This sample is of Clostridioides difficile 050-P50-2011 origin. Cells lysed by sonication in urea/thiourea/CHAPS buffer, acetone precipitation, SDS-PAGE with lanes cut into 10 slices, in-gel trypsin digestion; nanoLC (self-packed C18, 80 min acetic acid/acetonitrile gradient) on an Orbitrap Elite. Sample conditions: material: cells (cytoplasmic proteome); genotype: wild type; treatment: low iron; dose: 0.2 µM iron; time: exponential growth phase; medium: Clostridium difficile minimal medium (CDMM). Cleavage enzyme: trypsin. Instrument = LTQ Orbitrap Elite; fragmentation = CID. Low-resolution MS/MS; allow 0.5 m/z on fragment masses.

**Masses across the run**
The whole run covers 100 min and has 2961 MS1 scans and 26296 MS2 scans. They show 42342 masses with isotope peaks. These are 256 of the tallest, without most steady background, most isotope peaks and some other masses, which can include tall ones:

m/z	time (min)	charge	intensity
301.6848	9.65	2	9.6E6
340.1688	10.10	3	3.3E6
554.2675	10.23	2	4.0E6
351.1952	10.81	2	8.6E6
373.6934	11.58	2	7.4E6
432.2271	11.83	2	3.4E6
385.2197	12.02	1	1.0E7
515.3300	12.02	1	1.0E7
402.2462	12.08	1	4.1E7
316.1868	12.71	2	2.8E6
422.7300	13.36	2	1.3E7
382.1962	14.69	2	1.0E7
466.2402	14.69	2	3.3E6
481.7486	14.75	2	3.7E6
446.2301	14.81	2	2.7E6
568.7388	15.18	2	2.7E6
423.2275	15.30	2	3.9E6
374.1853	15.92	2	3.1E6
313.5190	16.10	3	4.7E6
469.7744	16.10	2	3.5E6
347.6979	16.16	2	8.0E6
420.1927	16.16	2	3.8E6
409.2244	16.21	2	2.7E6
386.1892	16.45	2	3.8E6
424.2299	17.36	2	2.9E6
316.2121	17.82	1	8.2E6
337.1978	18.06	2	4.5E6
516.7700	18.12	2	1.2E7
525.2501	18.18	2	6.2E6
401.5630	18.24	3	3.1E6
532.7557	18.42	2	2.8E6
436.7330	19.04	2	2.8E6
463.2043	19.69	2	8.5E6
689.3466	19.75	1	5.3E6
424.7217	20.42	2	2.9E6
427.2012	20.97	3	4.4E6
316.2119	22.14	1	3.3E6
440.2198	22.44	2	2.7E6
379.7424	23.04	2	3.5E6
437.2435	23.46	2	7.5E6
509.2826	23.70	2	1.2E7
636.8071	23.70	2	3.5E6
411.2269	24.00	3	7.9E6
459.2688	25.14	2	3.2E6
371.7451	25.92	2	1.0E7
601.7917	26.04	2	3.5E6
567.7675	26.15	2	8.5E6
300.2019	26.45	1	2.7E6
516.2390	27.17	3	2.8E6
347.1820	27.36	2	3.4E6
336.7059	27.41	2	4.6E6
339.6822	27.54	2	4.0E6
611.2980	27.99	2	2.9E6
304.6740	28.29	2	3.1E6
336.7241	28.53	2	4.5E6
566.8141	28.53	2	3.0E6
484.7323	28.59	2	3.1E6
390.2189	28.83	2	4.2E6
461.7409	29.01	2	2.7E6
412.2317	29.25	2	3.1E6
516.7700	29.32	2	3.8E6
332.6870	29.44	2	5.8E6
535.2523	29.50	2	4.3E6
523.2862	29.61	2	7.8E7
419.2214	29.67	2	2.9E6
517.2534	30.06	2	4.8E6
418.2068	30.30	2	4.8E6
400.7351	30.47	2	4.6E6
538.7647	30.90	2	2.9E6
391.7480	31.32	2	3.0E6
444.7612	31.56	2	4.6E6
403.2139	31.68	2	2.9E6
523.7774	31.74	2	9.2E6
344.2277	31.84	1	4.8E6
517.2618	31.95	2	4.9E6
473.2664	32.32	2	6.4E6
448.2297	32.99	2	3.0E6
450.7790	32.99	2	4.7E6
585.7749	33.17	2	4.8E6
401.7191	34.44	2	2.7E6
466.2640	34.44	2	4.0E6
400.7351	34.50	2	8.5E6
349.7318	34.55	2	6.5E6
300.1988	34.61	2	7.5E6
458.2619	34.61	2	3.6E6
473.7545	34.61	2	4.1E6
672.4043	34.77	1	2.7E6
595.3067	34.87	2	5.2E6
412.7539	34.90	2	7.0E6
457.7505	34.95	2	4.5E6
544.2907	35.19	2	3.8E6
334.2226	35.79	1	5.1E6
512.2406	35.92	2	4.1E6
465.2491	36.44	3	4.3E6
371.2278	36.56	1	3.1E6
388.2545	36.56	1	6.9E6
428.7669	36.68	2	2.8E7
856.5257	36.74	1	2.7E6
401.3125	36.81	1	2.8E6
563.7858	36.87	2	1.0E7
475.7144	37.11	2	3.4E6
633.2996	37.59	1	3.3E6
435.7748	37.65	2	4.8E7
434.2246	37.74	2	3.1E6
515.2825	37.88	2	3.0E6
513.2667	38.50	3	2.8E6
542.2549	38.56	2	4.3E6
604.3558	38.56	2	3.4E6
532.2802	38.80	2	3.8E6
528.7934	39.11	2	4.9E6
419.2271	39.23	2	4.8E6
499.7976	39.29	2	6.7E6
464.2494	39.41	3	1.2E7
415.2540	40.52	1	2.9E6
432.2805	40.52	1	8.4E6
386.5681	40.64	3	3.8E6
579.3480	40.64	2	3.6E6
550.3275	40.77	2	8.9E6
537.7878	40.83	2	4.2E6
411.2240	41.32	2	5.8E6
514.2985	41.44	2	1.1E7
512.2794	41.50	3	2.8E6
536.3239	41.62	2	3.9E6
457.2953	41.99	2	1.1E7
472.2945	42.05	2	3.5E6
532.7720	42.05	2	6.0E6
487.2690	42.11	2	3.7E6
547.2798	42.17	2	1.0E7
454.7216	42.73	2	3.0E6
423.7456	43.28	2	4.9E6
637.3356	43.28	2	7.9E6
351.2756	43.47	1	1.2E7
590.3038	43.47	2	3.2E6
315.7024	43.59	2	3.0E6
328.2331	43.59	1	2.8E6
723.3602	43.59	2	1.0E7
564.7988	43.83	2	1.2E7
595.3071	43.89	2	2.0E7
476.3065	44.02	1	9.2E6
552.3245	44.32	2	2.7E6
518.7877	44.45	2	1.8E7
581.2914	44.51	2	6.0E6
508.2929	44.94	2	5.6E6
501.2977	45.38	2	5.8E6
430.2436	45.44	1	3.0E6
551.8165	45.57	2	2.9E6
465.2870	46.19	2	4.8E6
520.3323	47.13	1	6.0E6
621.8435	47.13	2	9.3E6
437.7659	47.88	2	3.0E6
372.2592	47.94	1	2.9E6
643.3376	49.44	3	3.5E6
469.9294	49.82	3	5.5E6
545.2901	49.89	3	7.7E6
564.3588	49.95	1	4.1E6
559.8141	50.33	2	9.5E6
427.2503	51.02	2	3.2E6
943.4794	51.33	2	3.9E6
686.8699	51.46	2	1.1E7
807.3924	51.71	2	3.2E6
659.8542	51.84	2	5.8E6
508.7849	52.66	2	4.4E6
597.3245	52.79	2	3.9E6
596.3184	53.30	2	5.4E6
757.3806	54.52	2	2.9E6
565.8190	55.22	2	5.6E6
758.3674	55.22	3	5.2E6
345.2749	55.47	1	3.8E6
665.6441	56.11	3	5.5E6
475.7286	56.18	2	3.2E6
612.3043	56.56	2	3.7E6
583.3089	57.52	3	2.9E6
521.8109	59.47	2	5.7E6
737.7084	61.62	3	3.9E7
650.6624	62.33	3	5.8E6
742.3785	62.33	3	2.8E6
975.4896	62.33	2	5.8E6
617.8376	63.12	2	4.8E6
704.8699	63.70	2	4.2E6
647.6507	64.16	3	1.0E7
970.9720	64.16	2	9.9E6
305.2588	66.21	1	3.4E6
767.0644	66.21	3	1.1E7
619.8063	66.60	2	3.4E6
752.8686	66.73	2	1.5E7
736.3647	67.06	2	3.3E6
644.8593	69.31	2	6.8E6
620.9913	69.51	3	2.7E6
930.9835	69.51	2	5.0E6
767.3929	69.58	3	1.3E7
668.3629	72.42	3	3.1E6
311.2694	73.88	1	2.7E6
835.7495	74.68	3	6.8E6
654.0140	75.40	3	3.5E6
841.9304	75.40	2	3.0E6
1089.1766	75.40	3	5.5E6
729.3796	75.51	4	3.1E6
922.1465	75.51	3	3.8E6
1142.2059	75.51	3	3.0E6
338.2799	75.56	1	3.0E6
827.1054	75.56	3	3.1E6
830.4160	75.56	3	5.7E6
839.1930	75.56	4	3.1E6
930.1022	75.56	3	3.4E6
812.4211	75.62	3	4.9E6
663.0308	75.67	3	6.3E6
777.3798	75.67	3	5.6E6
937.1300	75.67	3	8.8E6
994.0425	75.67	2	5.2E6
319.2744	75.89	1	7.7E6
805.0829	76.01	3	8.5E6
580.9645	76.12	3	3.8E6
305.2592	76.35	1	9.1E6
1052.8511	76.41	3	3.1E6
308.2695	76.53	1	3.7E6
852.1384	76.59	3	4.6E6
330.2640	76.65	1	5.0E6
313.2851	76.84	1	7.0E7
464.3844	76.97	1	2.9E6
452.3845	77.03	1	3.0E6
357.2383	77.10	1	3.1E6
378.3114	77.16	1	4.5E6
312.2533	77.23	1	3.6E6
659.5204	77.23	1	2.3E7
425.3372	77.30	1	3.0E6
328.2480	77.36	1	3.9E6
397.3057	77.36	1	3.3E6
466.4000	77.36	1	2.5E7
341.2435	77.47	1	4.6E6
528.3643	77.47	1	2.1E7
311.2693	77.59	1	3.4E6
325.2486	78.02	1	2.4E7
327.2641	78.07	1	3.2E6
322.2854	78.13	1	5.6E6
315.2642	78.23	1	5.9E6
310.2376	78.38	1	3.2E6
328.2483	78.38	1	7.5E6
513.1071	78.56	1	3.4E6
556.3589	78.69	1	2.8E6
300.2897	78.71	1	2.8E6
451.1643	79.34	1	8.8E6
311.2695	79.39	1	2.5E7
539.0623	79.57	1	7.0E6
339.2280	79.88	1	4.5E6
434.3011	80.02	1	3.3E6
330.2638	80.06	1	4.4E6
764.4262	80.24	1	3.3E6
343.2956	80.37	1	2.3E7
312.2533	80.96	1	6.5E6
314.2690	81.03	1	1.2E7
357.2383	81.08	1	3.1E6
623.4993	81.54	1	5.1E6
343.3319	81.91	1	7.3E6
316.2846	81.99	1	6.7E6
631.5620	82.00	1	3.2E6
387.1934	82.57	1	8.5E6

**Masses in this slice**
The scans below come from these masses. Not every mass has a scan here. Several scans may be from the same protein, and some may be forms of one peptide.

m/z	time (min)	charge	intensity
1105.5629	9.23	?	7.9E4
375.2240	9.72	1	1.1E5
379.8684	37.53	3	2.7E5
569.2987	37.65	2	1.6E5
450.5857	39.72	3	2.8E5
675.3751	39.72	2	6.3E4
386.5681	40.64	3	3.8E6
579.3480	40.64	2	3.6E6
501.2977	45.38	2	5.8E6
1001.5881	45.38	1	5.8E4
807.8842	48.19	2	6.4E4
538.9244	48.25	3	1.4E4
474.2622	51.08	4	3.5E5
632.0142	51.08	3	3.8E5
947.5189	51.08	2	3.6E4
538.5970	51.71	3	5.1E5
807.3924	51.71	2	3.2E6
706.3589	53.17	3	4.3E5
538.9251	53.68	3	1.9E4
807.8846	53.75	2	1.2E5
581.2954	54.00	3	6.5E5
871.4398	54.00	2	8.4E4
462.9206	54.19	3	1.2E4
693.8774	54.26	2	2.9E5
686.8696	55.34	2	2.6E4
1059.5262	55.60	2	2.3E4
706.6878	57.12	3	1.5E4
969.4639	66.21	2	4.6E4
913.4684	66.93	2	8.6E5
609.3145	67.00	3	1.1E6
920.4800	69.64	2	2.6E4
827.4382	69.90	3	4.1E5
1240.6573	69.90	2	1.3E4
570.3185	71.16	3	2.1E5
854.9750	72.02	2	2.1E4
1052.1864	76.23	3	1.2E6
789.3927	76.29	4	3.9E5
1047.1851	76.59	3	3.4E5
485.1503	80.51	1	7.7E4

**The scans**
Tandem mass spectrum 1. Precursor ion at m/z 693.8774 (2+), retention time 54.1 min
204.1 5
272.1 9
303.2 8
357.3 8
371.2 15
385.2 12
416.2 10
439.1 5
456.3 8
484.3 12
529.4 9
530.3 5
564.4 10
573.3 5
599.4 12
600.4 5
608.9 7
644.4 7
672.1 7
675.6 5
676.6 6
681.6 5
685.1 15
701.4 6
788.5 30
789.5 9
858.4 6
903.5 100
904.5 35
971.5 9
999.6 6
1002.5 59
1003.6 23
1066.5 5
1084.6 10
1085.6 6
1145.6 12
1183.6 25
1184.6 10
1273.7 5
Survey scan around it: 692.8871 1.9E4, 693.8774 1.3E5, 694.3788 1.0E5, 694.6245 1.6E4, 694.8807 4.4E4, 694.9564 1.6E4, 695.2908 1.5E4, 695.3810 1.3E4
Peptide call: IGAE[+14.0157]VDSGDILVGK
Conf.: 0.90
Annotation:
- y2+, 204.1
- y3+, 303.2
- a4+, 357.3
- b4+, 385.2
- y4+, 416.2
- a5+, 456.3
- b5+, 484.3
- y5+, 529.4
- y11-H2O++, 564.4
- y11++, 573.3
- b6+, 599.4
- b6+ 13C, 600.4
- y12++, 608.9
- y6+, 644.4
- parent-H2O++, 685.1
- y7+, 701.4
- y8+, 788.5
- y8+ 13C, 789.5
- b9+, 858.4
- y9+, 903.5
- y9+ 13C, 904.5
- b10+, 971.5
- y10+, 1002.5
- y10+ 13C, 1003.6
- b11-H2O+, 1066.5
- b11+, 1084.6
- b11+ 13C, 1085.6
- y11+, 1145.6
- b12+, 1183.6
- b12+ 13C, 1184.6
- y13+, 1273.7

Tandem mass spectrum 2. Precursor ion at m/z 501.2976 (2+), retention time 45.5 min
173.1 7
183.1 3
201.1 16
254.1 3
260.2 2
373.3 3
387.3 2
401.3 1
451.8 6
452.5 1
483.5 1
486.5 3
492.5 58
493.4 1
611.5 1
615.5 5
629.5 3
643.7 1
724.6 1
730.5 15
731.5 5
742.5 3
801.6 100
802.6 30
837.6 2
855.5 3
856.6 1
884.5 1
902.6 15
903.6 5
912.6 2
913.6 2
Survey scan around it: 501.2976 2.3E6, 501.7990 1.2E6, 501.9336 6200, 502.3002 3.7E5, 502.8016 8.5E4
Peptide call: VTADEIIIK
Conf.: 0.99
Annotation:
- a2+, 173.1
- b2-H2O+, 183.1
- b2+, 201.1
- b3-H2O+, 254.1
- y2+, 260.2
- y3+, 373.3
- y8++, 451.8
- y4+, 486.5
- parent-H2O++, 492.5
- y5+, 615.5
- b6+, 629.5
- y6+, 730.5
- y6+ 13C, 731.5
- b7+, 742.5
- y7+, 801.6
- y7+ 13C, 802.6
- b8+, 855.5
- b8+ 13C, 856.6
- y8-H2O+, 884.5
- y8+, 902.6
- y8+ 13C, 903.6

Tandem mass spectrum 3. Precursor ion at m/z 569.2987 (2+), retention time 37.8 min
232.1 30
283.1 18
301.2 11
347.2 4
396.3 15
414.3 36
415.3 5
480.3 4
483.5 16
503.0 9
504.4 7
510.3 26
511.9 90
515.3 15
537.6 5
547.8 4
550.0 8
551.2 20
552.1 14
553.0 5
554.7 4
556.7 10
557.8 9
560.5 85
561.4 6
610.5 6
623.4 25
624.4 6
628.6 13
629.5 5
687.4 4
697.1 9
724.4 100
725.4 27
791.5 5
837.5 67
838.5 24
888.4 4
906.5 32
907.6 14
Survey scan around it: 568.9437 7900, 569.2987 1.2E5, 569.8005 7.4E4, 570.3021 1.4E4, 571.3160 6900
Peptide call: DGKLTLYDGR
Conf.: 0.99
Annotation:
- y2+, 232.1
- b3-H2O+, 283.1
- b3+, 301.2
- y3+, 347.2
- b4-H2O+, 396.3
- b4+, 414.3
- b4+ 13C, 415.3
- y8++, 483.5
- y9-H2O++, 503.0
- y4+, 510.3
- y9++, 511.9
- b5+, 515.3
- parent-H2O++, 560.5
- b6-H2O+, 610.5
- y5+, 623.4
- y5+ 13C, 624.4
- b6+, 628.6
- b6+ 13C, 629.5
- y6+, 724.4
- y6+ 13C, 725.4
- b7+, 791.5
- y7+, 837.5
- y7+ 13C, 838.5
- b8-H2O+, 888.4
- b8+, 906.5
- b8+ 13C, 907.6

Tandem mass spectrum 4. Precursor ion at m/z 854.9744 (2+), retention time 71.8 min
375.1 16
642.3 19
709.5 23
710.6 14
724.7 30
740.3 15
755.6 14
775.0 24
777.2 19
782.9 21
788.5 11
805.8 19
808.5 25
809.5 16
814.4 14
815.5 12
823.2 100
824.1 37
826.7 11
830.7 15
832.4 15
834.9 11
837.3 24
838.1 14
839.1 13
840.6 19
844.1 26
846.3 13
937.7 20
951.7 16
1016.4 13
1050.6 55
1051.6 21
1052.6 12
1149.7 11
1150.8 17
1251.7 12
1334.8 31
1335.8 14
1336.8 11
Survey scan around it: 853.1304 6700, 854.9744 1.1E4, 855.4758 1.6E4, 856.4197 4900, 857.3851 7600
Peptide call: M[+15.9949]NIGQVLEVHLGLAAK
Conf.: 0.99
Annotation:
- b3+, 375.1
- b6-NH3+, 642.3
- y7+, 709.5
- y14++, 724.7
- y8+, 808.5
- y8+ 13C, 809.5
- y9+, 937.7
- y10+, 1050.6
- y10+ 13C, 1051.6
- y11+, 1149.7
- y13+, 1334.8
- y13+ 13C, 1335.8

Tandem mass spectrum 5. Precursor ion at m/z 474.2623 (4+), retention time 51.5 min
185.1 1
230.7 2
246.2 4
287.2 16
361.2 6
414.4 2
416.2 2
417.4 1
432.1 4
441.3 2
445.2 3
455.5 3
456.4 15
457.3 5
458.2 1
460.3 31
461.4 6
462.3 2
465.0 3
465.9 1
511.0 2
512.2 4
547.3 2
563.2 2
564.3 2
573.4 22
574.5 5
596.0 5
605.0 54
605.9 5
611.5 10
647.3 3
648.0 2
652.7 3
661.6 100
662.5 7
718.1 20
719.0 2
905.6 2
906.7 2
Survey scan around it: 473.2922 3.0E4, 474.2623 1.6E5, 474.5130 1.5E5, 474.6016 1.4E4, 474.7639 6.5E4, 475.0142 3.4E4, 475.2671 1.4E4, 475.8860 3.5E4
Peptide call: DTSLKVPHGESGIIVDVK
Conf.: 0.90
Annotation:
- y4++, 230.7
- y2+, 246.2
- y5++, 287.2
- y3+, 361.2
- y4+, 460.3
- y4+ 13C, 461.4
- y5+, 573.4
- y5+ 13C, 574.5
- b12-H2O++, 596.0
- b12++, 605.0
- b13++, 661.6
- b14++, 718.1

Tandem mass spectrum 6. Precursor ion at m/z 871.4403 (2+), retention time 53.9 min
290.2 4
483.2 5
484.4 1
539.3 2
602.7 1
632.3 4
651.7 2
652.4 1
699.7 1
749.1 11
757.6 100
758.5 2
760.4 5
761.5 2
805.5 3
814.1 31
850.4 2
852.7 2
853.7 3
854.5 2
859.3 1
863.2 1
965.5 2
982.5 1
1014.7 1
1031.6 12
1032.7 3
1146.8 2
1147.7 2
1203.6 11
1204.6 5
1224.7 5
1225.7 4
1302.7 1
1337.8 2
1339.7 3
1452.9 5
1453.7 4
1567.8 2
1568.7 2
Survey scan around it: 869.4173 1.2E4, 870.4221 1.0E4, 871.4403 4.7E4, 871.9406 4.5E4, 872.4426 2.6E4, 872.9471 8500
Peptide call: DIPNVGDSAIKNLDDR
Conf.: 0.99
Annotation:
- y2+, 290.2
- b5+, 539.3
- y5+, 632.3
- y14++, 757.6
- y6+, 760.4
- y6+ 13C, 761.5
- y15++, 814.1
- b10-NH3+, 965.5
- b10+, 982.5
- y9+, 1031.6
- y9+ 13C, 1032.7
- y11+, 1203.6
- y11+ 13C, 1204.6
- b12+, 1224.7
- b12+ 13C, 1225.7
- b13+, 1337.8
- b14+, 1452.9
- b14+ 13C, 1453.7
- b15+, 1567.8
- b15+ 13C, 1568.7

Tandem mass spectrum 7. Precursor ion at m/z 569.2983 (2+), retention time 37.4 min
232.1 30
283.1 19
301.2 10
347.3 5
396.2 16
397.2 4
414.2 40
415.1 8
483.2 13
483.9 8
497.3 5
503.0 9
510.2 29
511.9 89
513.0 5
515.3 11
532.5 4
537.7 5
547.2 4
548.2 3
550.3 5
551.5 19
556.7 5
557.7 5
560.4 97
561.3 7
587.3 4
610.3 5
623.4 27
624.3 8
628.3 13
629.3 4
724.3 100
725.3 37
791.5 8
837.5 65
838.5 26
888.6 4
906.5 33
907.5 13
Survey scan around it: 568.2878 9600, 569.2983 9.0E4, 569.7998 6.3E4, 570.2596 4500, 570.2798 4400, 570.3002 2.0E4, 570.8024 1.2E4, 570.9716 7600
Same precursor as scan 3 and at about the same time. Recurring here: that scan's y2+, y3+, y4+, y5+, y6+, y7+, y8++ and y9++.
Peptide call: DGKLTLYDGR
Conf.: 0.99
Annotation:
- y2+, 232.1
- b3-H2O+, 283.1
- b3+, 301.2
- y3+, 347.3
- b4-H2O+, 396.2
- b4+, 414.2
- b4+ 13C, 415.1
- y8++, 483.2
- b5-H2O+, 497.3
- y9-H2O++, 503.0
- y4+, 510.2
- y9++, 511.9
- b5+, 515.3
- parent-H2O++, 560.4
- b6-H2O+, 610.3
- y5+, 623.4
- y5+ 13C, 624.3
- b6+, 628.3
- b6+ 13C, 629.3
- y6+, 724.3
- y6+ 13C, 725.3
- b7+, 791.5
- y7+, 837.5
- y7+ 13C, 838.5
- b8-H2O+, 888.6
- b8+, 906.5
- b8+ 13C, 907.5

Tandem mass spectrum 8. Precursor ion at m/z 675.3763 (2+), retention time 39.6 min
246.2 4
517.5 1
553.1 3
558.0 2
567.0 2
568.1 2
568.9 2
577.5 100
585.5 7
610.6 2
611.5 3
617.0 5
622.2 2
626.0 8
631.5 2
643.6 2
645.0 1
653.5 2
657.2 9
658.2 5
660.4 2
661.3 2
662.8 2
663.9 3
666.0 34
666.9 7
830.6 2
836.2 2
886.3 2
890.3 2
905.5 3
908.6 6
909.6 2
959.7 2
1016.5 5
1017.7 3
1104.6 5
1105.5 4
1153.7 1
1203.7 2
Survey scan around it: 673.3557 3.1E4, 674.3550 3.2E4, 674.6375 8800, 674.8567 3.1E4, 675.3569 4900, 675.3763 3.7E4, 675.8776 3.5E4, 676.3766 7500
Peptide call: VPHGESGIIVDVK
Conf.: 0.99
Annotation:
- y2+, 246.2
- y11++, 577.5
- y12++, 626.0
- parent-H2O++, 666.0
- y10+, 1016.5
- y10+ 13C, 1017.7
- b11+, 1104.6
- b11+ 13C, 1105.5
- b12+, 1203.7

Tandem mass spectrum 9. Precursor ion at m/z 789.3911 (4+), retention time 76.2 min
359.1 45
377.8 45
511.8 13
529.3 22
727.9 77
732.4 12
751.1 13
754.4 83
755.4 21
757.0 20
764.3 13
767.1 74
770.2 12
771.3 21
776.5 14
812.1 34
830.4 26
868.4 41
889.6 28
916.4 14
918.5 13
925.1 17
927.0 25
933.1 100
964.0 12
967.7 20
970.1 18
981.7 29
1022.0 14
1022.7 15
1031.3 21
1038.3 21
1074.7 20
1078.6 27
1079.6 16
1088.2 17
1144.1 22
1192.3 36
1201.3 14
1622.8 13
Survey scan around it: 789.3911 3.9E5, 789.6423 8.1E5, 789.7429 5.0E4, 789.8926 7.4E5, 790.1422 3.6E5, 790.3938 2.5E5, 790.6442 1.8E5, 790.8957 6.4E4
Peptide call: VLPEEDM[+15.9949]PFM[+15.9949]ENGTPLDIILNPQGIPSR
Conf.: 0.90
Annotation:
- y3+, 359.1
- y7++, 377.8
- y5+, 529.3
- y7+, 754.4
- y7+ 13C, 755.4
- y14++, 767.1
- b14++, 812.1
- b7+, 830.4
- y8+, 868.4
- y18++, 967.7
- y9+, 981.7
- b18-H2O++, 1022.0
- b18++, 1031.3
- b9+, 1074.7
- b19-H2O++, 1078.6
- b20++, 1144.1
- b21-H2O++, 1192.3
- b21++, 1201.3
- b14+, 1622.8

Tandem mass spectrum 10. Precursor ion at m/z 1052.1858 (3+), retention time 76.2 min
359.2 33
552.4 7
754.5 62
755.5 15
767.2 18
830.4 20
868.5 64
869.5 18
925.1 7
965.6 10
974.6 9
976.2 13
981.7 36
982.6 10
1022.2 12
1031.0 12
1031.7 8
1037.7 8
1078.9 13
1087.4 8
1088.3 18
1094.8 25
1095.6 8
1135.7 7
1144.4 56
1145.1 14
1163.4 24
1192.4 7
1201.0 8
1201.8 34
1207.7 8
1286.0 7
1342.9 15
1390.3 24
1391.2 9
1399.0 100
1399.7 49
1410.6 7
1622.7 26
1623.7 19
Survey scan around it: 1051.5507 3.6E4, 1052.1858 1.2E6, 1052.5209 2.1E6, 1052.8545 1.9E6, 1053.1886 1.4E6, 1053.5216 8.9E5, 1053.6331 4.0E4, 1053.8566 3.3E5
The same neutral mass as scan 9, in a different charge state and at about the same time. Shared peaks include that scan's b18++, b20++, b21++, y3+, y7+, y8+, y9+ and y14++.
Peptide call: VLPEEDM[+15.9949]PFM[+15.9949]ENGTPLDIILNPQGIPSR
Conf.: 0.90
Annotation:
- y3+, 359.2
- y7+, 754.5
- y7+ 13C, 755.5
- y14++, 767.2
- b7+, 830.4
- y8+, 868.5
- y8+ 13C, 869.5
- b17-H2O++, 965.6
- b17++, 974.6
- y9+, 981.7
- y9+ 13C, 982.6
- b18-H2O++, 1022.2
- b18++, 1031.0
- b19++, 1087.4
- y10+, 1094.8
- y10+ 13C, 1095.6
- b20++, 1144.4
- y21++, 1163.4
- b21-H2O++, 1192.4
- b21++, 1201.0
- y11+, 1207.7
- b25++, 1399.0
- b14+, 1622.7
- b14+ 13C, 1623.7

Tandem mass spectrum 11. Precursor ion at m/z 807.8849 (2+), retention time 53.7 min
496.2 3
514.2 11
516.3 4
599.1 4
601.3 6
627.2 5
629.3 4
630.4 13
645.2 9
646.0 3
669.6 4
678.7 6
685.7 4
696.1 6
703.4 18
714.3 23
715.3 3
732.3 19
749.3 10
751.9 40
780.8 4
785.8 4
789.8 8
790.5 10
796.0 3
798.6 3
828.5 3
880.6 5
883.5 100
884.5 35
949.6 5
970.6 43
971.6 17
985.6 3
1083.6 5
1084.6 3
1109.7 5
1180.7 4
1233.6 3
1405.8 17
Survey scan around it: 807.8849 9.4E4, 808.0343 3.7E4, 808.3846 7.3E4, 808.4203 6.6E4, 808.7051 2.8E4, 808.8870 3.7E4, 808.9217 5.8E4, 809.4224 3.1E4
Peptide call: EN[+0.9840]GDDLSPGVNELVR
Conf.: 0.85
Annotation:
- b5-H2O+, 514.2
- y4+, 516.3
- b6-H2O+, 627.2
- y5+, 630.4
- b6+, 645.2
- b6+ 13C, 646.0
- b7-H2O+, 714.3
- b7+, 732.3
- y8+, 883.5
- y8+ 13C, 884.5
- y9+, 970.6
- y9+ 13C, 971.6
- b10+, 985.6
- y10+, 1083.6
- y10+ 13C, 1084.6
- y11-H2O+, 1180.7

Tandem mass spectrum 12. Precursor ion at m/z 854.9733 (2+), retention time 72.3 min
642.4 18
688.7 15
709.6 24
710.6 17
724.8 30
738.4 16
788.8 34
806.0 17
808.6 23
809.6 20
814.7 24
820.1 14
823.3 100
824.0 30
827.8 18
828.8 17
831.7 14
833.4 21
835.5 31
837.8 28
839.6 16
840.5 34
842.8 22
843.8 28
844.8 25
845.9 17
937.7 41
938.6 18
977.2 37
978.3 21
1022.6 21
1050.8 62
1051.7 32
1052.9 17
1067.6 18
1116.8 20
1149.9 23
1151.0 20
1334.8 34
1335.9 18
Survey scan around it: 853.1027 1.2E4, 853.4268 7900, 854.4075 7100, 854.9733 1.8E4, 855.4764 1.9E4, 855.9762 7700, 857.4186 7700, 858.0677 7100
Same precursor as scan 4 and at about the same time. Shared peaks include that scan's y7+, y8+, y9+, y10+, y11+, y13+ and y14++.
Peptide call: M[+15.9949]NIGQVLEVHLGLAAK
Conf.: 0.99
Annotation:
- b6-NH3+, 642.4
- y7+, 709.6
- y14++, 724.8
- y8+, 808.6
- y9+, 937.7
- y9+ 13C, 938.6
- y10+, 1050.8
- y10+ 13C, 1051.7
- y11+, 1149.9
- y11+ 13C, 1151.0
- y13+, 1334.8
- y13+ 13C, 1335.9

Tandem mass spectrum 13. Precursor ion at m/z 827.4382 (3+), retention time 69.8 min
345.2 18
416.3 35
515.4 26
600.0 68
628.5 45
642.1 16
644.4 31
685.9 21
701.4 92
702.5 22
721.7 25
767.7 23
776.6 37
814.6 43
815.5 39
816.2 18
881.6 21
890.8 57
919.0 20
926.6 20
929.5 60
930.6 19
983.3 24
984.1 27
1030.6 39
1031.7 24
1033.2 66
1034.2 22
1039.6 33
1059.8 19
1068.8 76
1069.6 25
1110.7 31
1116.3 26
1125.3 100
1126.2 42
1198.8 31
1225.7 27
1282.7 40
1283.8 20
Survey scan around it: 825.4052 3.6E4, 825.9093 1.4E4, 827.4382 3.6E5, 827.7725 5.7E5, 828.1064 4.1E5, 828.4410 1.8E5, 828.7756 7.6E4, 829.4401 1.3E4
Peptide call: GDQIIKGDVIADGPATDLGEVALGR
Conf.: 0.99
Annotation:
- y3+, 345.2
- y4+, 416.3
- y5+, 515.4
- y12++, 600.0
- y13++, 628.5
- b13++, 642.1
- y6+, 644.4
- y14++, 685.9
- y7+, 701.4
- y7+ 13C, 702.5
- y15++, 721.7
- b16-H2O++, 767.7
- b16++, 776.6
- y8+, 814.6
- b18-H2O++, 881.6
- b18++, 890.8
- b19++, 919.0
- b9+, 926.6
- y9+, 929.5
- y9+ 13C, 930.6
- b20++, 983.3
- y10+, 1030.6
- y10+ 13C, 1031.7
- b21++, 1033.2
- b10+, 1039.6
- b22-H2O++, 1059.8
- b22++, 1068.8
- b11+, 1110.7
- b23-H2O++, 1116.3
- b23++, 1125.3
- y12+, 1198.8
- b12+, 1225.7
- b13+, 1282.7
- b13+ 13C, 1283.8

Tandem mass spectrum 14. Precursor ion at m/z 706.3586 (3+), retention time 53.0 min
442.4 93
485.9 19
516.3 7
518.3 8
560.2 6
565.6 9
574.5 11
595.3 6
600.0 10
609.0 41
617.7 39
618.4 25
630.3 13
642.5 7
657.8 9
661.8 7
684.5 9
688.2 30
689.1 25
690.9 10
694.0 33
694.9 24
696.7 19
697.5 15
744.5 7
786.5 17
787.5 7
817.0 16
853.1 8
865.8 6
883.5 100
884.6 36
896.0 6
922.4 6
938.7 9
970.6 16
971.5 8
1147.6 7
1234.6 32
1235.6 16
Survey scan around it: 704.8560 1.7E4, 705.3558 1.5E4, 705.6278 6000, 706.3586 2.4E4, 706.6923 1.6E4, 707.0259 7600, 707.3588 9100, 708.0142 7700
Relative to scan 11, this peptide measures about 502.30 Da heavier. Recurring here: that scan's y4+, y5+, y8+ and y9+. Shifted by that mass: that scan's b6+ to 1147.6 (b10+ here), b7+ to 1234.6 (b11+ here).
Peptide call: VFTRENGDDLSPGVNELVR
Conf.: 0.99
Annotation:
- y8++, 442.4
- y9++, 485.9
- y4+, 516.3
- b10++, 574.5
- y11++, 600.0
- b11-H2O++, 609.0
- b11++, 617.7
- y5+, 630.3
- b14++, 744.5
- y7+, 786.5
- b16++, 865.8
- y8+, 883.5
- y8+ 13C, 884.6
- b17++, 922.4
- y9+, 970.6
- y9+ 13C, 971.5
- b10+, 1147.6
- b11+, 1234.6
- b11+ 13C, 1235.6

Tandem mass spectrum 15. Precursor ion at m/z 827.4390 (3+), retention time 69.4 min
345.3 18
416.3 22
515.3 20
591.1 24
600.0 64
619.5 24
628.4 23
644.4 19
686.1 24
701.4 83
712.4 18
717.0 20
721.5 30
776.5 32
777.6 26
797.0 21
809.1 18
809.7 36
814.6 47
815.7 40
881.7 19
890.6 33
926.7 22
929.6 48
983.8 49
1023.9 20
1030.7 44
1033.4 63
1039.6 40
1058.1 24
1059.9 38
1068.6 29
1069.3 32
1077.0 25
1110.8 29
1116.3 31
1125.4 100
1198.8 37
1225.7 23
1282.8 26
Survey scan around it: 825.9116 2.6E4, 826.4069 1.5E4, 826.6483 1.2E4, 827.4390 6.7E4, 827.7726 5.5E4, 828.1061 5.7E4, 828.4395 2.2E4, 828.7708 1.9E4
The same precursor as scan 13 and at about the same time. Recurring here: that scan's y8+, y9+, y10+, y12+, y12++, y13++, y14++ and y15++.
Peptide call: GDQIIKGDVIADGPATDLGEVALGR
Conf.: 0.99
Annotation:
- y3+, 345.3
- y4+, 416.3
- y5+, 515.3
- y12-H2O++, 591.1
- y12++, 600.0
- y13-H2O++, 619.5
- y13++, 628.4
- y6+, 644.4
- y14++, 686.1
- y7+, 701.4
- b7+, 712.4
- b15-H2O++, 717.0
- y15++, 721.5
- b16++, 776.5
- y8+, 814.6
- b18-H2O++, 881.7
- b18++, 890.6
- b9+, 926.7
- y9+, 929.6
- b20++, 983.8
- y10+, 1030.7
- b21++, 1033.4
- b10+, 1039.6
- b22-H2O++, 1059.9
- b22++, 1068.6
- b11+, 1110.8
- b23-H2O++, 1116.3
- b23++, 1125.4
- y12+, 1198.8
- b12+, 1225.7
- b13+, 1282.8

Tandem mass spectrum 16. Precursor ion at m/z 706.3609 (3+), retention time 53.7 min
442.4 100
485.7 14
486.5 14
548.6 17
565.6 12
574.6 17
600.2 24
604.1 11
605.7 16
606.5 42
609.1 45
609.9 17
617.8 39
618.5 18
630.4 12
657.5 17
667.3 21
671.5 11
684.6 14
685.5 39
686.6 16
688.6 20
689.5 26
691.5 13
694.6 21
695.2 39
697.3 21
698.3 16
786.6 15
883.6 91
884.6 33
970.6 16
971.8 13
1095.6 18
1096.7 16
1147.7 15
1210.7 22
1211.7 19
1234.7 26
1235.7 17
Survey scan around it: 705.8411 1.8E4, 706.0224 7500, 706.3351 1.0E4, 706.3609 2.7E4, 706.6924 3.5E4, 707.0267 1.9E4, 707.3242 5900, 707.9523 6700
The same precursor as scan 14. The peaks in common include that scan's b11++, y5+, y7+, y8+, y8++, y9+, y9++ and y11++.
Peptide call: VFTRENGDDLSPGVNELVR
Conf.: 0.99
Annotation:
- y8++, 442.4
- y9++, 485.7
- b10++, 574.6
- y11++, 600.2
- b11++, 617.8
- y5+, 630.4
- y12++ or b12-H2O++, 657.5
- b13++, 695.2
- y7+, 786.6
- y8+, 883.6
- y8+ 13C, 884.6
- y9+, 970.6
- b10+, 1147.7
- b11+, 1234.7
- b11+ 13C, 1235.7

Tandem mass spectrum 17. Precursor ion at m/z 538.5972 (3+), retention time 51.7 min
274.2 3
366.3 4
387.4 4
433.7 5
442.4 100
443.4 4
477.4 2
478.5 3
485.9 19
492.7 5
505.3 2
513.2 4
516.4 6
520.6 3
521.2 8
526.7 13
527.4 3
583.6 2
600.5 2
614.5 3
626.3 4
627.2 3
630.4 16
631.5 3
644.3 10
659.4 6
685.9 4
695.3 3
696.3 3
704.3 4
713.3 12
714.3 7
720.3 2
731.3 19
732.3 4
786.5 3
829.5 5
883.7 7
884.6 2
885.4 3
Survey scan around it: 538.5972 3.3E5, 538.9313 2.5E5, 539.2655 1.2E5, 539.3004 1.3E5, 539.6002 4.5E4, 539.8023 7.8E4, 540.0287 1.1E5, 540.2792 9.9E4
Compared with scan 11, the neutral mass is about 0.99 Da lighter. The peaks in common include that scan's y4+, y5+ and y8+.
Peptide call: ENGDDLSPGVNELVR
Conf.: 0.99
Annotation:
- y2+, 274.2
- b7++, 366.3
- y3+, 387.4
- y8++, 442.4
- y9++, 485.9
- b5-H2O+, 513.2
- y4+, 516.4
- b6-H2O+, 626.3
- y5+, 630.4
- y5+ 13C, 631.5
- b6+, 644.3
- y13++, 685.9
- b7-H2O+, 713.3
- b7+, 731.3
- b7+ 13C, 732.3
- y7+, 786.5
- y8+, 883.7
- y8+ 13C, 884.6
- b9+, 885.4

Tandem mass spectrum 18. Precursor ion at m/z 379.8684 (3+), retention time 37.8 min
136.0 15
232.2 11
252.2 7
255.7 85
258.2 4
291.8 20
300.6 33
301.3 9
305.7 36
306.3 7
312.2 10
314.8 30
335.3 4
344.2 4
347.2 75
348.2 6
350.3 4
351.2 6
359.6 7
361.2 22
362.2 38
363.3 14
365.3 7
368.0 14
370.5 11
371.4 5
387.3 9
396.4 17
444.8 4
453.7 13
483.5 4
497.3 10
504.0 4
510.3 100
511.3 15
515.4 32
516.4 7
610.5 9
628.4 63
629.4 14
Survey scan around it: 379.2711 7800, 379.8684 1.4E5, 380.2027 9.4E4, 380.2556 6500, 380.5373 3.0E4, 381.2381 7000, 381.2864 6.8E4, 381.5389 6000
The same neutral mass as scan 3, in a different charge state and at about the same time. Shared peaks include scan 3's b3+, b5+, b6+, y2+, y3+, y4+ and y8++.
Peptide call: DGKLTLYDGR
Conf.: 0.99
Annotation:
- immonium Y, 136.0
- y2+, 232.2
- y4++, 255.7
- b5++, 258.2
- b3+, 301.3
- b6-H2O++, 305.7
- y5++, 312.2
- b6++, 314.8
- y3+, 347.2
- b7-H2O++, 387.3
- b7++ or b4-H2O+, 396.4
- b8-H2O++, 444.8
- b8++, 453.7
- y8++, 483.5
- b5-H2O+, 497.3
- y4+, 510.3
- y4+ 13C, 511.3
- b5+, 515.4
- b5+ 13C, 516.4
- b6+, 628.4
- b6+ 13C, 629.4

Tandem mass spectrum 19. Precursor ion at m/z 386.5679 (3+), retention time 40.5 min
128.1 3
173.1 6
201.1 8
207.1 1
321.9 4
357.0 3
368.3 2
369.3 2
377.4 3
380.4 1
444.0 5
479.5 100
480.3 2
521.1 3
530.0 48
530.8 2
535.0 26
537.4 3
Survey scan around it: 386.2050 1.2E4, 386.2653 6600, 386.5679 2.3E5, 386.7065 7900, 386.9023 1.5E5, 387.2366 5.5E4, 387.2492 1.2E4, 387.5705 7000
Peptide call: VTADEIIIKR
Conf.: 0.90
Annotation:
- a2+, 173.1
- b2+, 201.1
- y5++, 321.9
- y6-H2O++, 377.4
- y7++, 444.0
- y8++, 479.5
- y9++, 530.0

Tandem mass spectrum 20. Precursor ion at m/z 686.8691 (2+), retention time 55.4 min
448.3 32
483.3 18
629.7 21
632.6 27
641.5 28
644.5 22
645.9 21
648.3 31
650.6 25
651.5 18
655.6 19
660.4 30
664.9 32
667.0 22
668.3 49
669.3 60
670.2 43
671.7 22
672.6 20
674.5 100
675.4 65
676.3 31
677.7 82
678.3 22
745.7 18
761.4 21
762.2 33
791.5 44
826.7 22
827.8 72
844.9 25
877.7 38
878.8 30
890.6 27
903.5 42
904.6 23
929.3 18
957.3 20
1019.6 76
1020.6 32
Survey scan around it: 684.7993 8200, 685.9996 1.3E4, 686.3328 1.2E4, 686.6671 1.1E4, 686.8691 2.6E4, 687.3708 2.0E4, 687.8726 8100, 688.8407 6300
Relative to scan 1, this peptide measures about 14.02 Da lighter. The peaks in common include scan 1's y6+ and y9+. Shifted by that mass: scan 1's b10+ to 957.3.
Peptide call: IGAEVDSGDILVGK
Conf.: 0.90
Annotation:
- y6+, 644.5
- parent-H2O++, 677.7
- y9+, 903.5
- y9+ 13C, 904.6
- b10+, 957.3

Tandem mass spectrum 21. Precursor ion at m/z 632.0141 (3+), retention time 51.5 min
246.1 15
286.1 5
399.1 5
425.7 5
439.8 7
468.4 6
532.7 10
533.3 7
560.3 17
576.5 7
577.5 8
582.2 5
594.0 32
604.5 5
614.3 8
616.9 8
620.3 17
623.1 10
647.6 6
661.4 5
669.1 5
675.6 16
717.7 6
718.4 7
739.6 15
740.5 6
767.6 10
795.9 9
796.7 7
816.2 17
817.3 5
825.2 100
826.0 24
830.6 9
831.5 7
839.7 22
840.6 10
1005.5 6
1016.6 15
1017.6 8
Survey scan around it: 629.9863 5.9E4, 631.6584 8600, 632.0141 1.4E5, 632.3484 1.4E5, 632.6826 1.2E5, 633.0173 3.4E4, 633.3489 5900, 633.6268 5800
Against scan 8, this peptide measures about 544.28 Da heavier. Shared peaks include that scan's y2+, y10+ and y11++.
Peptide call: DTSLKVPHGESGIIVDVK
Conf.: 0.99
Annotation:
- y2+, 246.1
- b3-H2O+, 286.1
- b8++, 439.8
- b9++, 468.4
- b10++, 532.7
- y16+++, 560.3
- b11++, 576.5
- y11++, 577.5
- y17+++, 594.0
- y12-H2O++, 616.9
- b13++, 661.4
- y13++, 675.6
- y14++, 739.6
- b15++, 767.6
- y15++, 795.9
- b16-H2O++, 816.2
- b16++, 825.2
- y8+, 830.6
- y16++, 839.7
- y10+, 1016.6
- y10+ 13C, 1017.6

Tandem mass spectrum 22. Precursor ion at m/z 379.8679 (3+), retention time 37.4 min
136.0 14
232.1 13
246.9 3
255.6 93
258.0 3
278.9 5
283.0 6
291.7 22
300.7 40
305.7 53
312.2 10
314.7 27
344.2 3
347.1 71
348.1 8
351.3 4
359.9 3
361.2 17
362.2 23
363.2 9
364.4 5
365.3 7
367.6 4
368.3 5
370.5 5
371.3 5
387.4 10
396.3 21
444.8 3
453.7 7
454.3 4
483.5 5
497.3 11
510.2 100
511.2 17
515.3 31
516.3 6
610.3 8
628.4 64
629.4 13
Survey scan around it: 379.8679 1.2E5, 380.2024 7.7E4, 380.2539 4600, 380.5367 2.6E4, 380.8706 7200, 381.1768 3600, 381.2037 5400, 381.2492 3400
Same neutral mass as scan 7, at another charge and at about the same time. Recurring here: that scan's b5+, b6+, y2+, y3+, y4+ and y8++.
Peptide call: DGKLTLYDGR
Conf.: 0.99
Annotation:
- immonium Y, 136.0
- y2+, 232.1
- y4++, 255.6
- b6-H2O++, 305.7
- y5++, 312.2
- b6++, 314.7
- y3+, 347.1
- b7-H2O++, 387.4
- b7++ or b4-H2O+, 396.3
- b8++, 453.7
- y8++, 483.5
- b5-H2O+, 497.3
- y4+, 510.2
- y4+ 13C, 511.2
- b5+, 515.3
- b5+ 13C, 516.3
- b6-H2O+, 610.3
- b6+, 628.4
- b6+ 13C, 629.4

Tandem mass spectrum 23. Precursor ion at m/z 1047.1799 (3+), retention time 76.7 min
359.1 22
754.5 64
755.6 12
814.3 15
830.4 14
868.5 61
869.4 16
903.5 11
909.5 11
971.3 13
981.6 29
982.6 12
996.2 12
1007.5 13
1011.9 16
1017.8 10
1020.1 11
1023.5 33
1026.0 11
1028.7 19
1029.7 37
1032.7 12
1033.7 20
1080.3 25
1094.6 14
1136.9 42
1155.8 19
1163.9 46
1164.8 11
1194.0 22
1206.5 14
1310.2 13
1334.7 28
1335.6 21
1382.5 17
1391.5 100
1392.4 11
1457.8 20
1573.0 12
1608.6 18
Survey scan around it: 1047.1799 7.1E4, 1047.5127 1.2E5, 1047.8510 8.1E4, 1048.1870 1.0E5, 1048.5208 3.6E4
Relative to scan 9, this peptide measures about 15.02 Da lighter. Shared peaks include scan 9's b7+, y3+, y7+, y8+ and y9+. Moved by the same mass, divided by the ion's charge: scan 9's b18++ to 1023.5, b20++ to 1136.9, b21++ to 1194.0.
Peptide call: VLPEEDM[+15.9949]PFMEN[+0.9840]GTPLDIILNPQGIPSR
Conf.: 0.60
Other contenders: VLPEEDMPFM[+15.9949]EN[+0.9840]GTPLDIILNPQGIPSR (confidence 0.20)
Same sequence; the site is what is uncertain.
Annotation, taking the likeliest candidate:
- y3+, 359.1
- y7+, 754.5
- y7+ 13C, 755.6
- b7+, 830.4
- y8+, 868.5
- y8+ 13C, 869.4
- y17++, 903.5
- b16++, 909.5
- y9+, 981.6
- y9+ 13C, 982.6
- b18++, 1023.5
- y19++, 1033.7
- b19++, 1080.3
- y10+, 1094.6
- b20++, 1136.9
- y21++, 1155.8
- b21++, 1194.0
- b24++ or b11+, 1334.7
- b25++, 1391.5

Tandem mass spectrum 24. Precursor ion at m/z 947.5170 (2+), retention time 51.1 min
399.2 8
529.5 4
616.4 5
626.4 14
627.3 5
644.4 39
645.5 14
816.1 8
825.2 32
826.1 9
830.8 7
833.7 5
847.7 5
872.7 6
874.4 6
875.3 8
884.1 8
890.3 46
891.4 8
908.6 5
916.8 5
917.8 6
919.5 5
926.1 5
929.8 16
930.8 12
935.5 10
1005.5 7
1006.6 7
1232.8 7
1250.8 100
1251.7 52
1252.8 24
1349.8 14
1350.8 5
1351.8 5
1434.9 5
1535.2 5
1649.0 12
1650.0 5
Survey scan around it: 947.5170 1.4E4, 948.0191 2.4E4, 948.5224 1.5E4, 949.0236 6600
Peptide call: DTSLKVPHGESGIIVDVK
Conf.: 0.90
Annotation:
- b4-H2O+, 399.2
- a6+, 616.4
- b6-H2O+, 626.4
- b6+, 644.4
- b6+ 13C, 645.5
- b16-H2O++, 816.1
- b16++, 825.2
- y17++, 890.3
- b9+, 935.5
- y12-H2O+, 1232.8
- y12+, 1250.8
- y12+ 13C, 1251.7
- y13+, 1349.8
- y13+ 13C, 1350.8
- b14+, 1434.9
- b16+, 1649.0
- b16+ 13C, 1650.0

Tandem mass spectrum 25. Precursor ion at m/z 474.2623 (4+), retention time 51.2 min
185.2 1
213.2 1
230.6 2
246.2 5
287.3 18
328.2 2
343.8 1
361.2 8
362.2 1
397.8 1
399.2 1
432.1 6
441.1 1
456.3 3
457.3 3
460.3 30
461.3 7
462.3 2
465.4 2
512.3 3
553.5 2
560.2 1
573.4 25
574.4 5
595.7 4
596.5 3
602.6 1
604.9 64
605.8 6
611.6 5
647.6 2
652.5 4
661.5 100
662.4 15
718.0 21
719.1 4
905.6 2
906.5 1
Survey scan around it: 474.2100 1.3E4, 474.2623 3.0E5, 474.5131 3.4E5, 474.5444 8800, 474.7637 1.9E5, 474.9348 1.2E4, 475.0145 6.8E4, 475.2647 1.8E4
Same precursor as scan 5 and at about the same time. Shared peaks include scan 5's b13++, b14++, y2+, y3+, y4+, y4++, y5+ and y5++.
Peptide call: DTSLKVPHGESGIIVDVK
Conf.: 0.90
Annotation:
- y4++, 230.6
- y2+, 246.2
- y5++, 287.3
- y3+, 361.2
- y3+ 13C, 362.2
- y4+, 460.3
- y4+ 13C, 461.3
- y5+, 573.4
- y5+ 13C, 574.4
- b12++, 604.9
- b13-H2O++, 652.5
- b13++, 661.5
- b14++, 718.0

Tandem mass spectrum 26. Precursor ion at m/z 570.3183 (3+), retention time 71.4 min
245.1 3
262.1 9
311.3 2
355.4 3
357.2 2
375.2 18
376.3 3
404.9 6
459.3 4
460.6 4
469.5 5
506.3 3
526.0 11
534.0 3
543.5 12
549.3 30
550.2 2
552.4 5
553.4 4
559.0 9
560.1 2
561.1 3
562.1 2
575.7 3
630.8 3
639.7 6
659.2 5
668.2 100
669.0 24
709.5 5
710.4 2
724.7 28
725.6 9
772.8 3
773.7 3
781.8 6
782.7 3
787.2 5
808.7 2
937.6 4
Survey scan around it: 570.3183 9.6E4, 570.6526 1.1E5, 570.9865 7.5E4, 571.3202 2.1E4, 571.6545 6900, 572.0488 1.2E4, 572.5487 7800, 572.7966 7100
The same neutral mass as scan 12, at another charge. Shared peaks include that scan's y7+, y8+, y9+ and y14++.
Peptide call: M[+15.9949]NIGQVLEVHLGLAAK
Conf.: 0.99
Annotation:
- b2-NH3+, 245.1
- b2+, 262.1
- y7++, 355.4
- b3-H2O+, 357.2
- b3+, 375.2
- b3+ 13C, 376.3
- y8++, 404.9
- y5+, 459.3
- y9++, 469.5
- y10++, 526.0
- y13++, 668.2
- y7+, 709.5
- y7+ 13C, 710.4
- y14++, 724.7
- y8+, 808.7
- y9+, 937.6

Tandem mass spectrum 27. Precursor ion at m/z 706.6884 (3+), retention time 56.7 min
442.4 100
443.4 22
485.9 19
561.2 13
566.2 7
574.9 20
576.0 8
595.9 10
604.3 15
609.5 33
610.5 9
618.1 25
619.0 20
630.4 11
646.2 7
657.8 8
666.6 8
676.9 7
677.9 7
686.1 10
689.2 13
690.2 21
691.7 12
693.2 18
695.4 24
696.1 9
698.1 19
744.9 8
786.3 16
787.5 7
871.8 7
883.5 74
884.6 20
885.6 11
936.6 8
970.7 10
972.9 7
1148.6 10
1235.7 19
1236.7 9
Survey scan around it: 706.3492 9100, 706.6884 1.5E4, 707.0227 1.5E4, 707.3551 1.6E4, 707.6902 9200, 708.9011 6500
Against scan 16, this peptide measures about 0.98 Da heavier. The peaks in common include scan 16's b10++, b13++, y5+, y8+, y8++, y9+ and y9++.
Peptide call: VFTREN[+0.9840]GDDLSPGVNELVR
Conf.: 0.80
Annotation:
- y8++, 442.4
- y9++, 485.9
- b10++, 574.9
- b11-H2O++, 609.5
- y5+, 630.4
- y12++ or b12-H2O++, 657.8
- y13-H2O++, 676.9
- y13++, 686.1
- b13++, 695.4
- b14++, 744.9
- b7-H2O+, 787.5
- y8+, 883.5
- y8+ 13C, 884.6
- y17++, 936.6
- y9+, 970.7
- b18++, 972.9
- b10+, 1148.6
- b11+, 1235.7
- b11+ 13C, 1236.7

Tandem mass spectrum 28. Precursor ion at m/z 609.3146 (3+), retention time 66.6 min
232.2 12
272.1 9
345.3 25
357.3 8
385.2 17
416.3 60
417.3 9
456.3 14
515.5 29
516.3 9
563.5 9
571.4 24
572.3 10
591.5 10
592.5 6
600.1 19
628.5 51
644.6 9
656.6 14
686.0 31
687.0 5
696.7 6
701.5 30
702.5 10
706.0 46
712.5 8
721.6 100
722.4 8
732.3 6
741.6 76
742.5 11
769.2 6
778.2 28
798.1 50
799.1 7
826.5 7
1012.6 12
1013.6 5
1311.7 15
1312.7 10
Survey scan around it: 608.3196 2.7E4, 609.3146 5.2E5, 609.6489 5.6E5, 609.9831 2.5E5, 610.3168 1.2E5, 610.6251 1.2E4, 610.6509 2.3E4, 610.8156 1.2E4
Relative to scan 13, the neutral mass is about 654.37 Da lighter. Shared peaks include that scan's y4+, y5+, y6+, y7+, y12++, y13++, y14++ and y15++. Moved by the same mass, divided by the ion's charge: scan 13's b9+ to 272.1 (b3+ here), b10+ to 385.2 (b4+ here), b11+ to 456.3 (b5+ here), b12+ to 571.4 (b6+ here), b18++ to 563.5 (b12++ here).
Peptide call: GDVIADGPATDLGEVALGR
Conf.: 0.99
Annotation:
- y2+, 232.2
- b3+, 272.1
- y3+, 345.3
- a4+, 357.3
- b4+, 385.2
- y4+, 416.3
- y4+ 13C, 417.3
- b5+, 456.3
- y5+, 515.5
- y5+ 13C, 516.3
- b12++, 563.5
- b6+, 571.4
- b6+ 13C, 572.3
- y12++, 600.1
- y13++, 628.5
- y6+, 644.6
- b14++, 656.6
- y14++, 686.0
- y7+, 701.5
- y7+ 13C, 702.5
- b15++, 706.0
- y15-H2O++, 712.5
- y15++, 721.6
- b16-H2O++, 732.3
- b16++, 741.6
- y16-H2O++, 769.2
- y16++, 778.2
- b17++, 798.1
- b18++, 826.5
- b11+, 1012.6
- b11+ 13C, 1013.6
- b14+, 1311.7
- b14+ 13C, 1312.7

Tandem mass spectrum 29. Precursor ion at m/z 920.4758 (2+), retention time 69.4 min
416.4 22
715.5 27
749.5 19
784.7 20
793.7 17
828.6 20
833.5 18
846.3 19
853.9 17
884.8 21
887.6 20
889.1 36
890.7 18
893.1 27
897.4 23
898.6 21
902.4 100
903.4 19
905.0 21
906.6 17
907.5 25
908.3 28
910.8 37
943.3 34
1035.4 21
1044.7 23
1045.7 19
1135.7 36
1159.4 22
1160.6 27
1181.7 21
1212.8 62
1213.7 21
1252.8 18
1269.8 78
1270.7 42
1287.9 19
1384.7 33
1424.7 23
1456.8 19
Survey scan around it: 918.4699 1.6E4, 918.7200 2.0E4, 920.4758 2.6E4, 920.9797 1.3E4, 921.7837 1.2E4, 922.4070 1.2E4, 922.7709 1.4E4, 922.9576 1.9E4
Peptide call: GDVIADGPATDLGE[+14.0157]VALGR
Conf.: 0.85
Annotation:
- y4+, 416.4
- y7+, 715.5
- y8+, 828.6
- b10+, 897.4
- y9+, 943.3
- y10+, 1044.7
- y10+ 13C, 1045.7
- y12+, 1212.8
- y12+ 13C, 1213.7
- y13-NH3+, 1252.8
- y13+, 1269.8
- y13+ 13C, 1270.7
- y14+, 1384.7
- b15+, 1424.7

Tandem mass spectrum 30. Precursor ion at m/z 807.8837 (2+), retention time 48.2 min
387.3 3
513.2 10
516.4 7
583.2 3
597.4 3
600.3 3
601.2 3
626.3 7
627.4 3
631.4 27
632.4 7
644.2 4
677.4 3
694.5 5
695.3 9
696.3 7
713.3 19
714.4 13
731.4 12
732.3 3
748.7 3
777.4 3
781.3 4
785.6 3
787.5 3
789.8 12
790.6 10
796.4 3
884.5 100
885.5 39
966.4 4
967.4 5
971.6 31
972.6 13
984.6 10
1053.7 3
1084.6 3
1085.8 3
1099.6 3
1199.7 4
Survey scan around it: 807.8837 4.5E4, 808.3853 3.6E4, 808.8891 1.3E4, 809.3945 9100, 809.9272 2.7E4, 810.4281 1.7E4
Against scan 17, the neutral mass is about 0.98 Da heavier. Shared peaks include that scan's b6+, b7+, y3+ and y4+.
Peptide call: ENGDDLSPGVN[+0.9840]ELVR
Conf.: 0.99
Annotation:
- y3+, 387.3
- b5-H2O+, 513.2
- y4+, 516.4
- b6-H2O+, 626.3
- y5+, 631.4
- y5+ 13C, 632.4
- b6+, 644.2
- y13-H2O++, 677.4
- b7-H2O+, 713.3
- b7+, 731.4
- b7+ 13C, 732.3
- y7+, 787.5
- y8+, 884.5
- b10-H2O+, 966.4
- b10-NH3+, 967.4
- y9+, 971.6
- y9+ 13C, 972.6
- b10+, 984.6
- y10+, 1084.6
- b11+, 1099.6
- y11+, 1199.7

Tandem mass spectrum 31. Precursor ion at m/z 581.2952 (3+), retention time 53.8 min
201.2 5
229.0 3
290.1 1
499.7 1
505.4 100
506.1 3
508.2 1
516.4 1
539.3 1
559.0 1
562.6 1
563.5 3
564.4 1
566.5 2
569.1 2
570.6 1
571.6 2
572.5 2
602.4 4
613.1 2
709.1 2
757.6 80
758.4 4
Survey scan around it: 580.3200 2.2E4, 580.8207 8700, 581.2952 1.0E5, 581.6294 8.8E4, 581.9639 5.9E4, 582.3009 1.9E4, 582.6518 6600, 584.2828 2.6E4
Peptide call: DIPNVGDSAIKNLDDR
Conf.: 0.90
Annotation:
- a2+, 201.2
- b2+, 229.0
- y14+++, 505.4
- y11++, 602.4
- y14++, 757.6

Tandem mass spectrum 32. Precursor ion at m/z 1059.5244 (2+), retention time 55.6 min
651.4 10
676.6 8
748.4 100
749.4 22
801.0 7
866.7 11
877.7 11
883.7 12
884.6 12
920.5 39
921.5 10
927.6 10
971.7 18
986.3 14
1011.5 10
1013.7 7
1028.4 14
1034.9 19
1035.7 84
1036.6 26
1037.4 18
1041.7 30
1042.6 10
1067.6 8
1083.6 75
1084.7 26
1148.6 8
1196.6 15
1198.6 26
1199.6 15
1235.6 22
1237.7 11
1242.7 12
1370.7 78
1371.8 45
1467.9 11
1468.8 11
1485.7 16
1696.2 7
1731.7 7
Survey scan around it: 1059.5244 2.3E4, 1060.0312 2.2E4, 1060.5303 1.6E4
Compared with scan 11, this peptide measures about 503.28 Da heavier. Recurring here: scan 11's y8+ and y10+. Shifted by that mass: scan 11's b6+ to 1148.6 (b10+ here), b7+ to 1235.6 (b11+ here).
Peptide call: VFTREN[+0.9840]GDDLSPGVNELVR
Conf.: 0.90
Annotation:
- b6+, 748.4
- b6+ 13C, 749.4
- b16++ or y8-NH3+, 866.7
- y8+, 883.7
- b8+, 920.5
- b8+ 13C, 921.5
- y17-H2O++, 927.6
- b9+, 1035.7
- b9+ 13C, 1036.6
- y10+, 1083.6
- y10+ 13C, 1084.7
- b10+, 1148.6
- y11+, 1198.6
- y11+ 13C, 1199.6
- b11+, 1235.6
- y13+, 1370.7
- y13+ 13C, 1371.8
- y14-NH3+, 1468.8
- y14+, 1485.7
- b16+, 1731.7

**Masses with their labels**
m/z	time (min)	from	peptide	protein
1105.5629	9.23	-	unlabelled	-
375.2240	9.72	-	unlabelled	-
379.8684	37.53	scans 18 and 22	DGKLTLYDGR	rpoB
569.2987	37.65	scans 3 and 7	DGKLTLYDGR	rpoB
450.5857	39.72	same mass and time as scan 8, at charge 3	VPHGESGIIVDVK	rpoB
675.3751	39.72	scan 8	VPHGESGIIVDVK	rpoB
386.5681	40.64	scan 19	VTADEIIIKR	rpoB
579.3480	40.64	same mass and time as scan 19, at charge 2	VTADEIIIKR	rpoB
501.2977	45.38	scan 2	VTADEIIIK	rpoB
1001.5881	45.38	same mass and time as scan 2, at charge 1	VTADEIIIK	rpoB
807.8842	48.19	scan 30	ENGDDLSPGVN[+0.9840]ELVR	rpoB
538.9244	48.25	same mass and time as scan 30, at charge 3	ENGDDLSPGVN[+0.9840]ELVR	rpoB
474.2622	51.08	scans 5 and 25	DTSLKVPHGESGIIVDVK	rpoB
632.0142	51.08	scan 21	DTSLKVPHGESGIIVDVK	rpoB
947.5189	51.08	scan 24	DTSLKVPHGESGIIVDVK	rpoB
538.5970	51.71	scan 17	ENGDDLSPGVNELVR	rpoB
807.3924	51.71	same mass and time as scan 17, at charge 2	ENGDDLSPGVNELVR	rpoB
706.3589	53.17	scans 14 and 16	VFTRENGDDLSPGVNELVR	rpoB
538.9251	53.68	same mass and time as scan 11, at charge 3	EN[+0.9840]GDDLSPGVNELVR	rpoB
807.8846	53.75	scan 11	EN[+0.9840]GDDLSPGVNELVR	rpoB
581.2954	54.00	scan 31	DIPNVGDSAIKNLDDR	rpoB
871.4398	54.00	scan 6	DIPNVGDSAIKNLDDR	rpoB
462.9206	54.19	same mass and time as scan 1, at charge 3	IGAE[+14.0157]VDSGDILVGK	rpoB
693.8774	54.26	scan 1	IGAE[+14.0157]VDSGDILVGK	rpoB
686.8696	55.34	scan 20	IGAEVDSGDILVGK	rpoB
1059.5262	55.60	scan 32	VFTREN[+0.9840]GDDLSPGVNELVR	rpoB
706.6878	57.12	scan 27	VFTREN[+0.9840]GDDLSPGVNELVR (uncertain)	rpoB, if the peptide is right
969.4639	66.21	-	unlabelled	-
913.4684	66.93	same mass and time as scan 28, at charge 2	GDVIADGPATDLGEVALGR	rpoB
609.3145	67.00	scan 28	GDVIADGPATDLGEVALGR	rpoB
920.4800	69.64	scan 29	GDVIADGPATDLGE[+14.0157]VALGR	rpoB
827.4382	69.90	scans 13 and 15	GDQIIKGDVIADGPATDLGEVALGR	rpoB
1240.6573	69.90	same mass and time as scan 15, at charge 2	GDQIIKGDVIADGPATDLGEVALGR	rpoB
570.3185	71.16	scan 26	M[+15.9949]NIGQVLEVHLGLAAK	rpoB
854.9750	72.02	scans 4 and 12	M[+15.9949]NIGQVLEVHLGLAAK	rpoB
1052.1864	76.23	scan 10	VLPEEDM[+15.9949]PFM[+15.9949]ENGTPLDIILNPQGIPSR	rpoB
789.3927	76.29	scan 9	VLPEEDM[+15.9949]PFM[+15.9949]ENGTPLDIILNPQGIPSR	rpoB
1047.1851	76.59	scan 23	VLPEEDM[+15.9949]PFMEN[+0.9840]GTPLDIILNPQGIPSR (uncertain)	rpoB, if the peptide is right
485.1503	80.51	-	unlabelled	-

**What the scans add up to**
- Scans 1, 2, 3, 4, 5, 6, 7, 8, 9, 10, 11, 12, 13, 14, 15, 16, 17, 18, 19, 20, 21, 22, 24, 25, 26, 28, 29, 30, 31 and 32: 13 peptides of DNA-directed RNA polymerase subunit beta (rpoB, Q18CF1). These scans cover residues 706-715, 746-770, 825-840, 845-858, 887-923, 951-994 and 1025-1034 of its 1238 residues. Scans 23 and 27 may belong here too.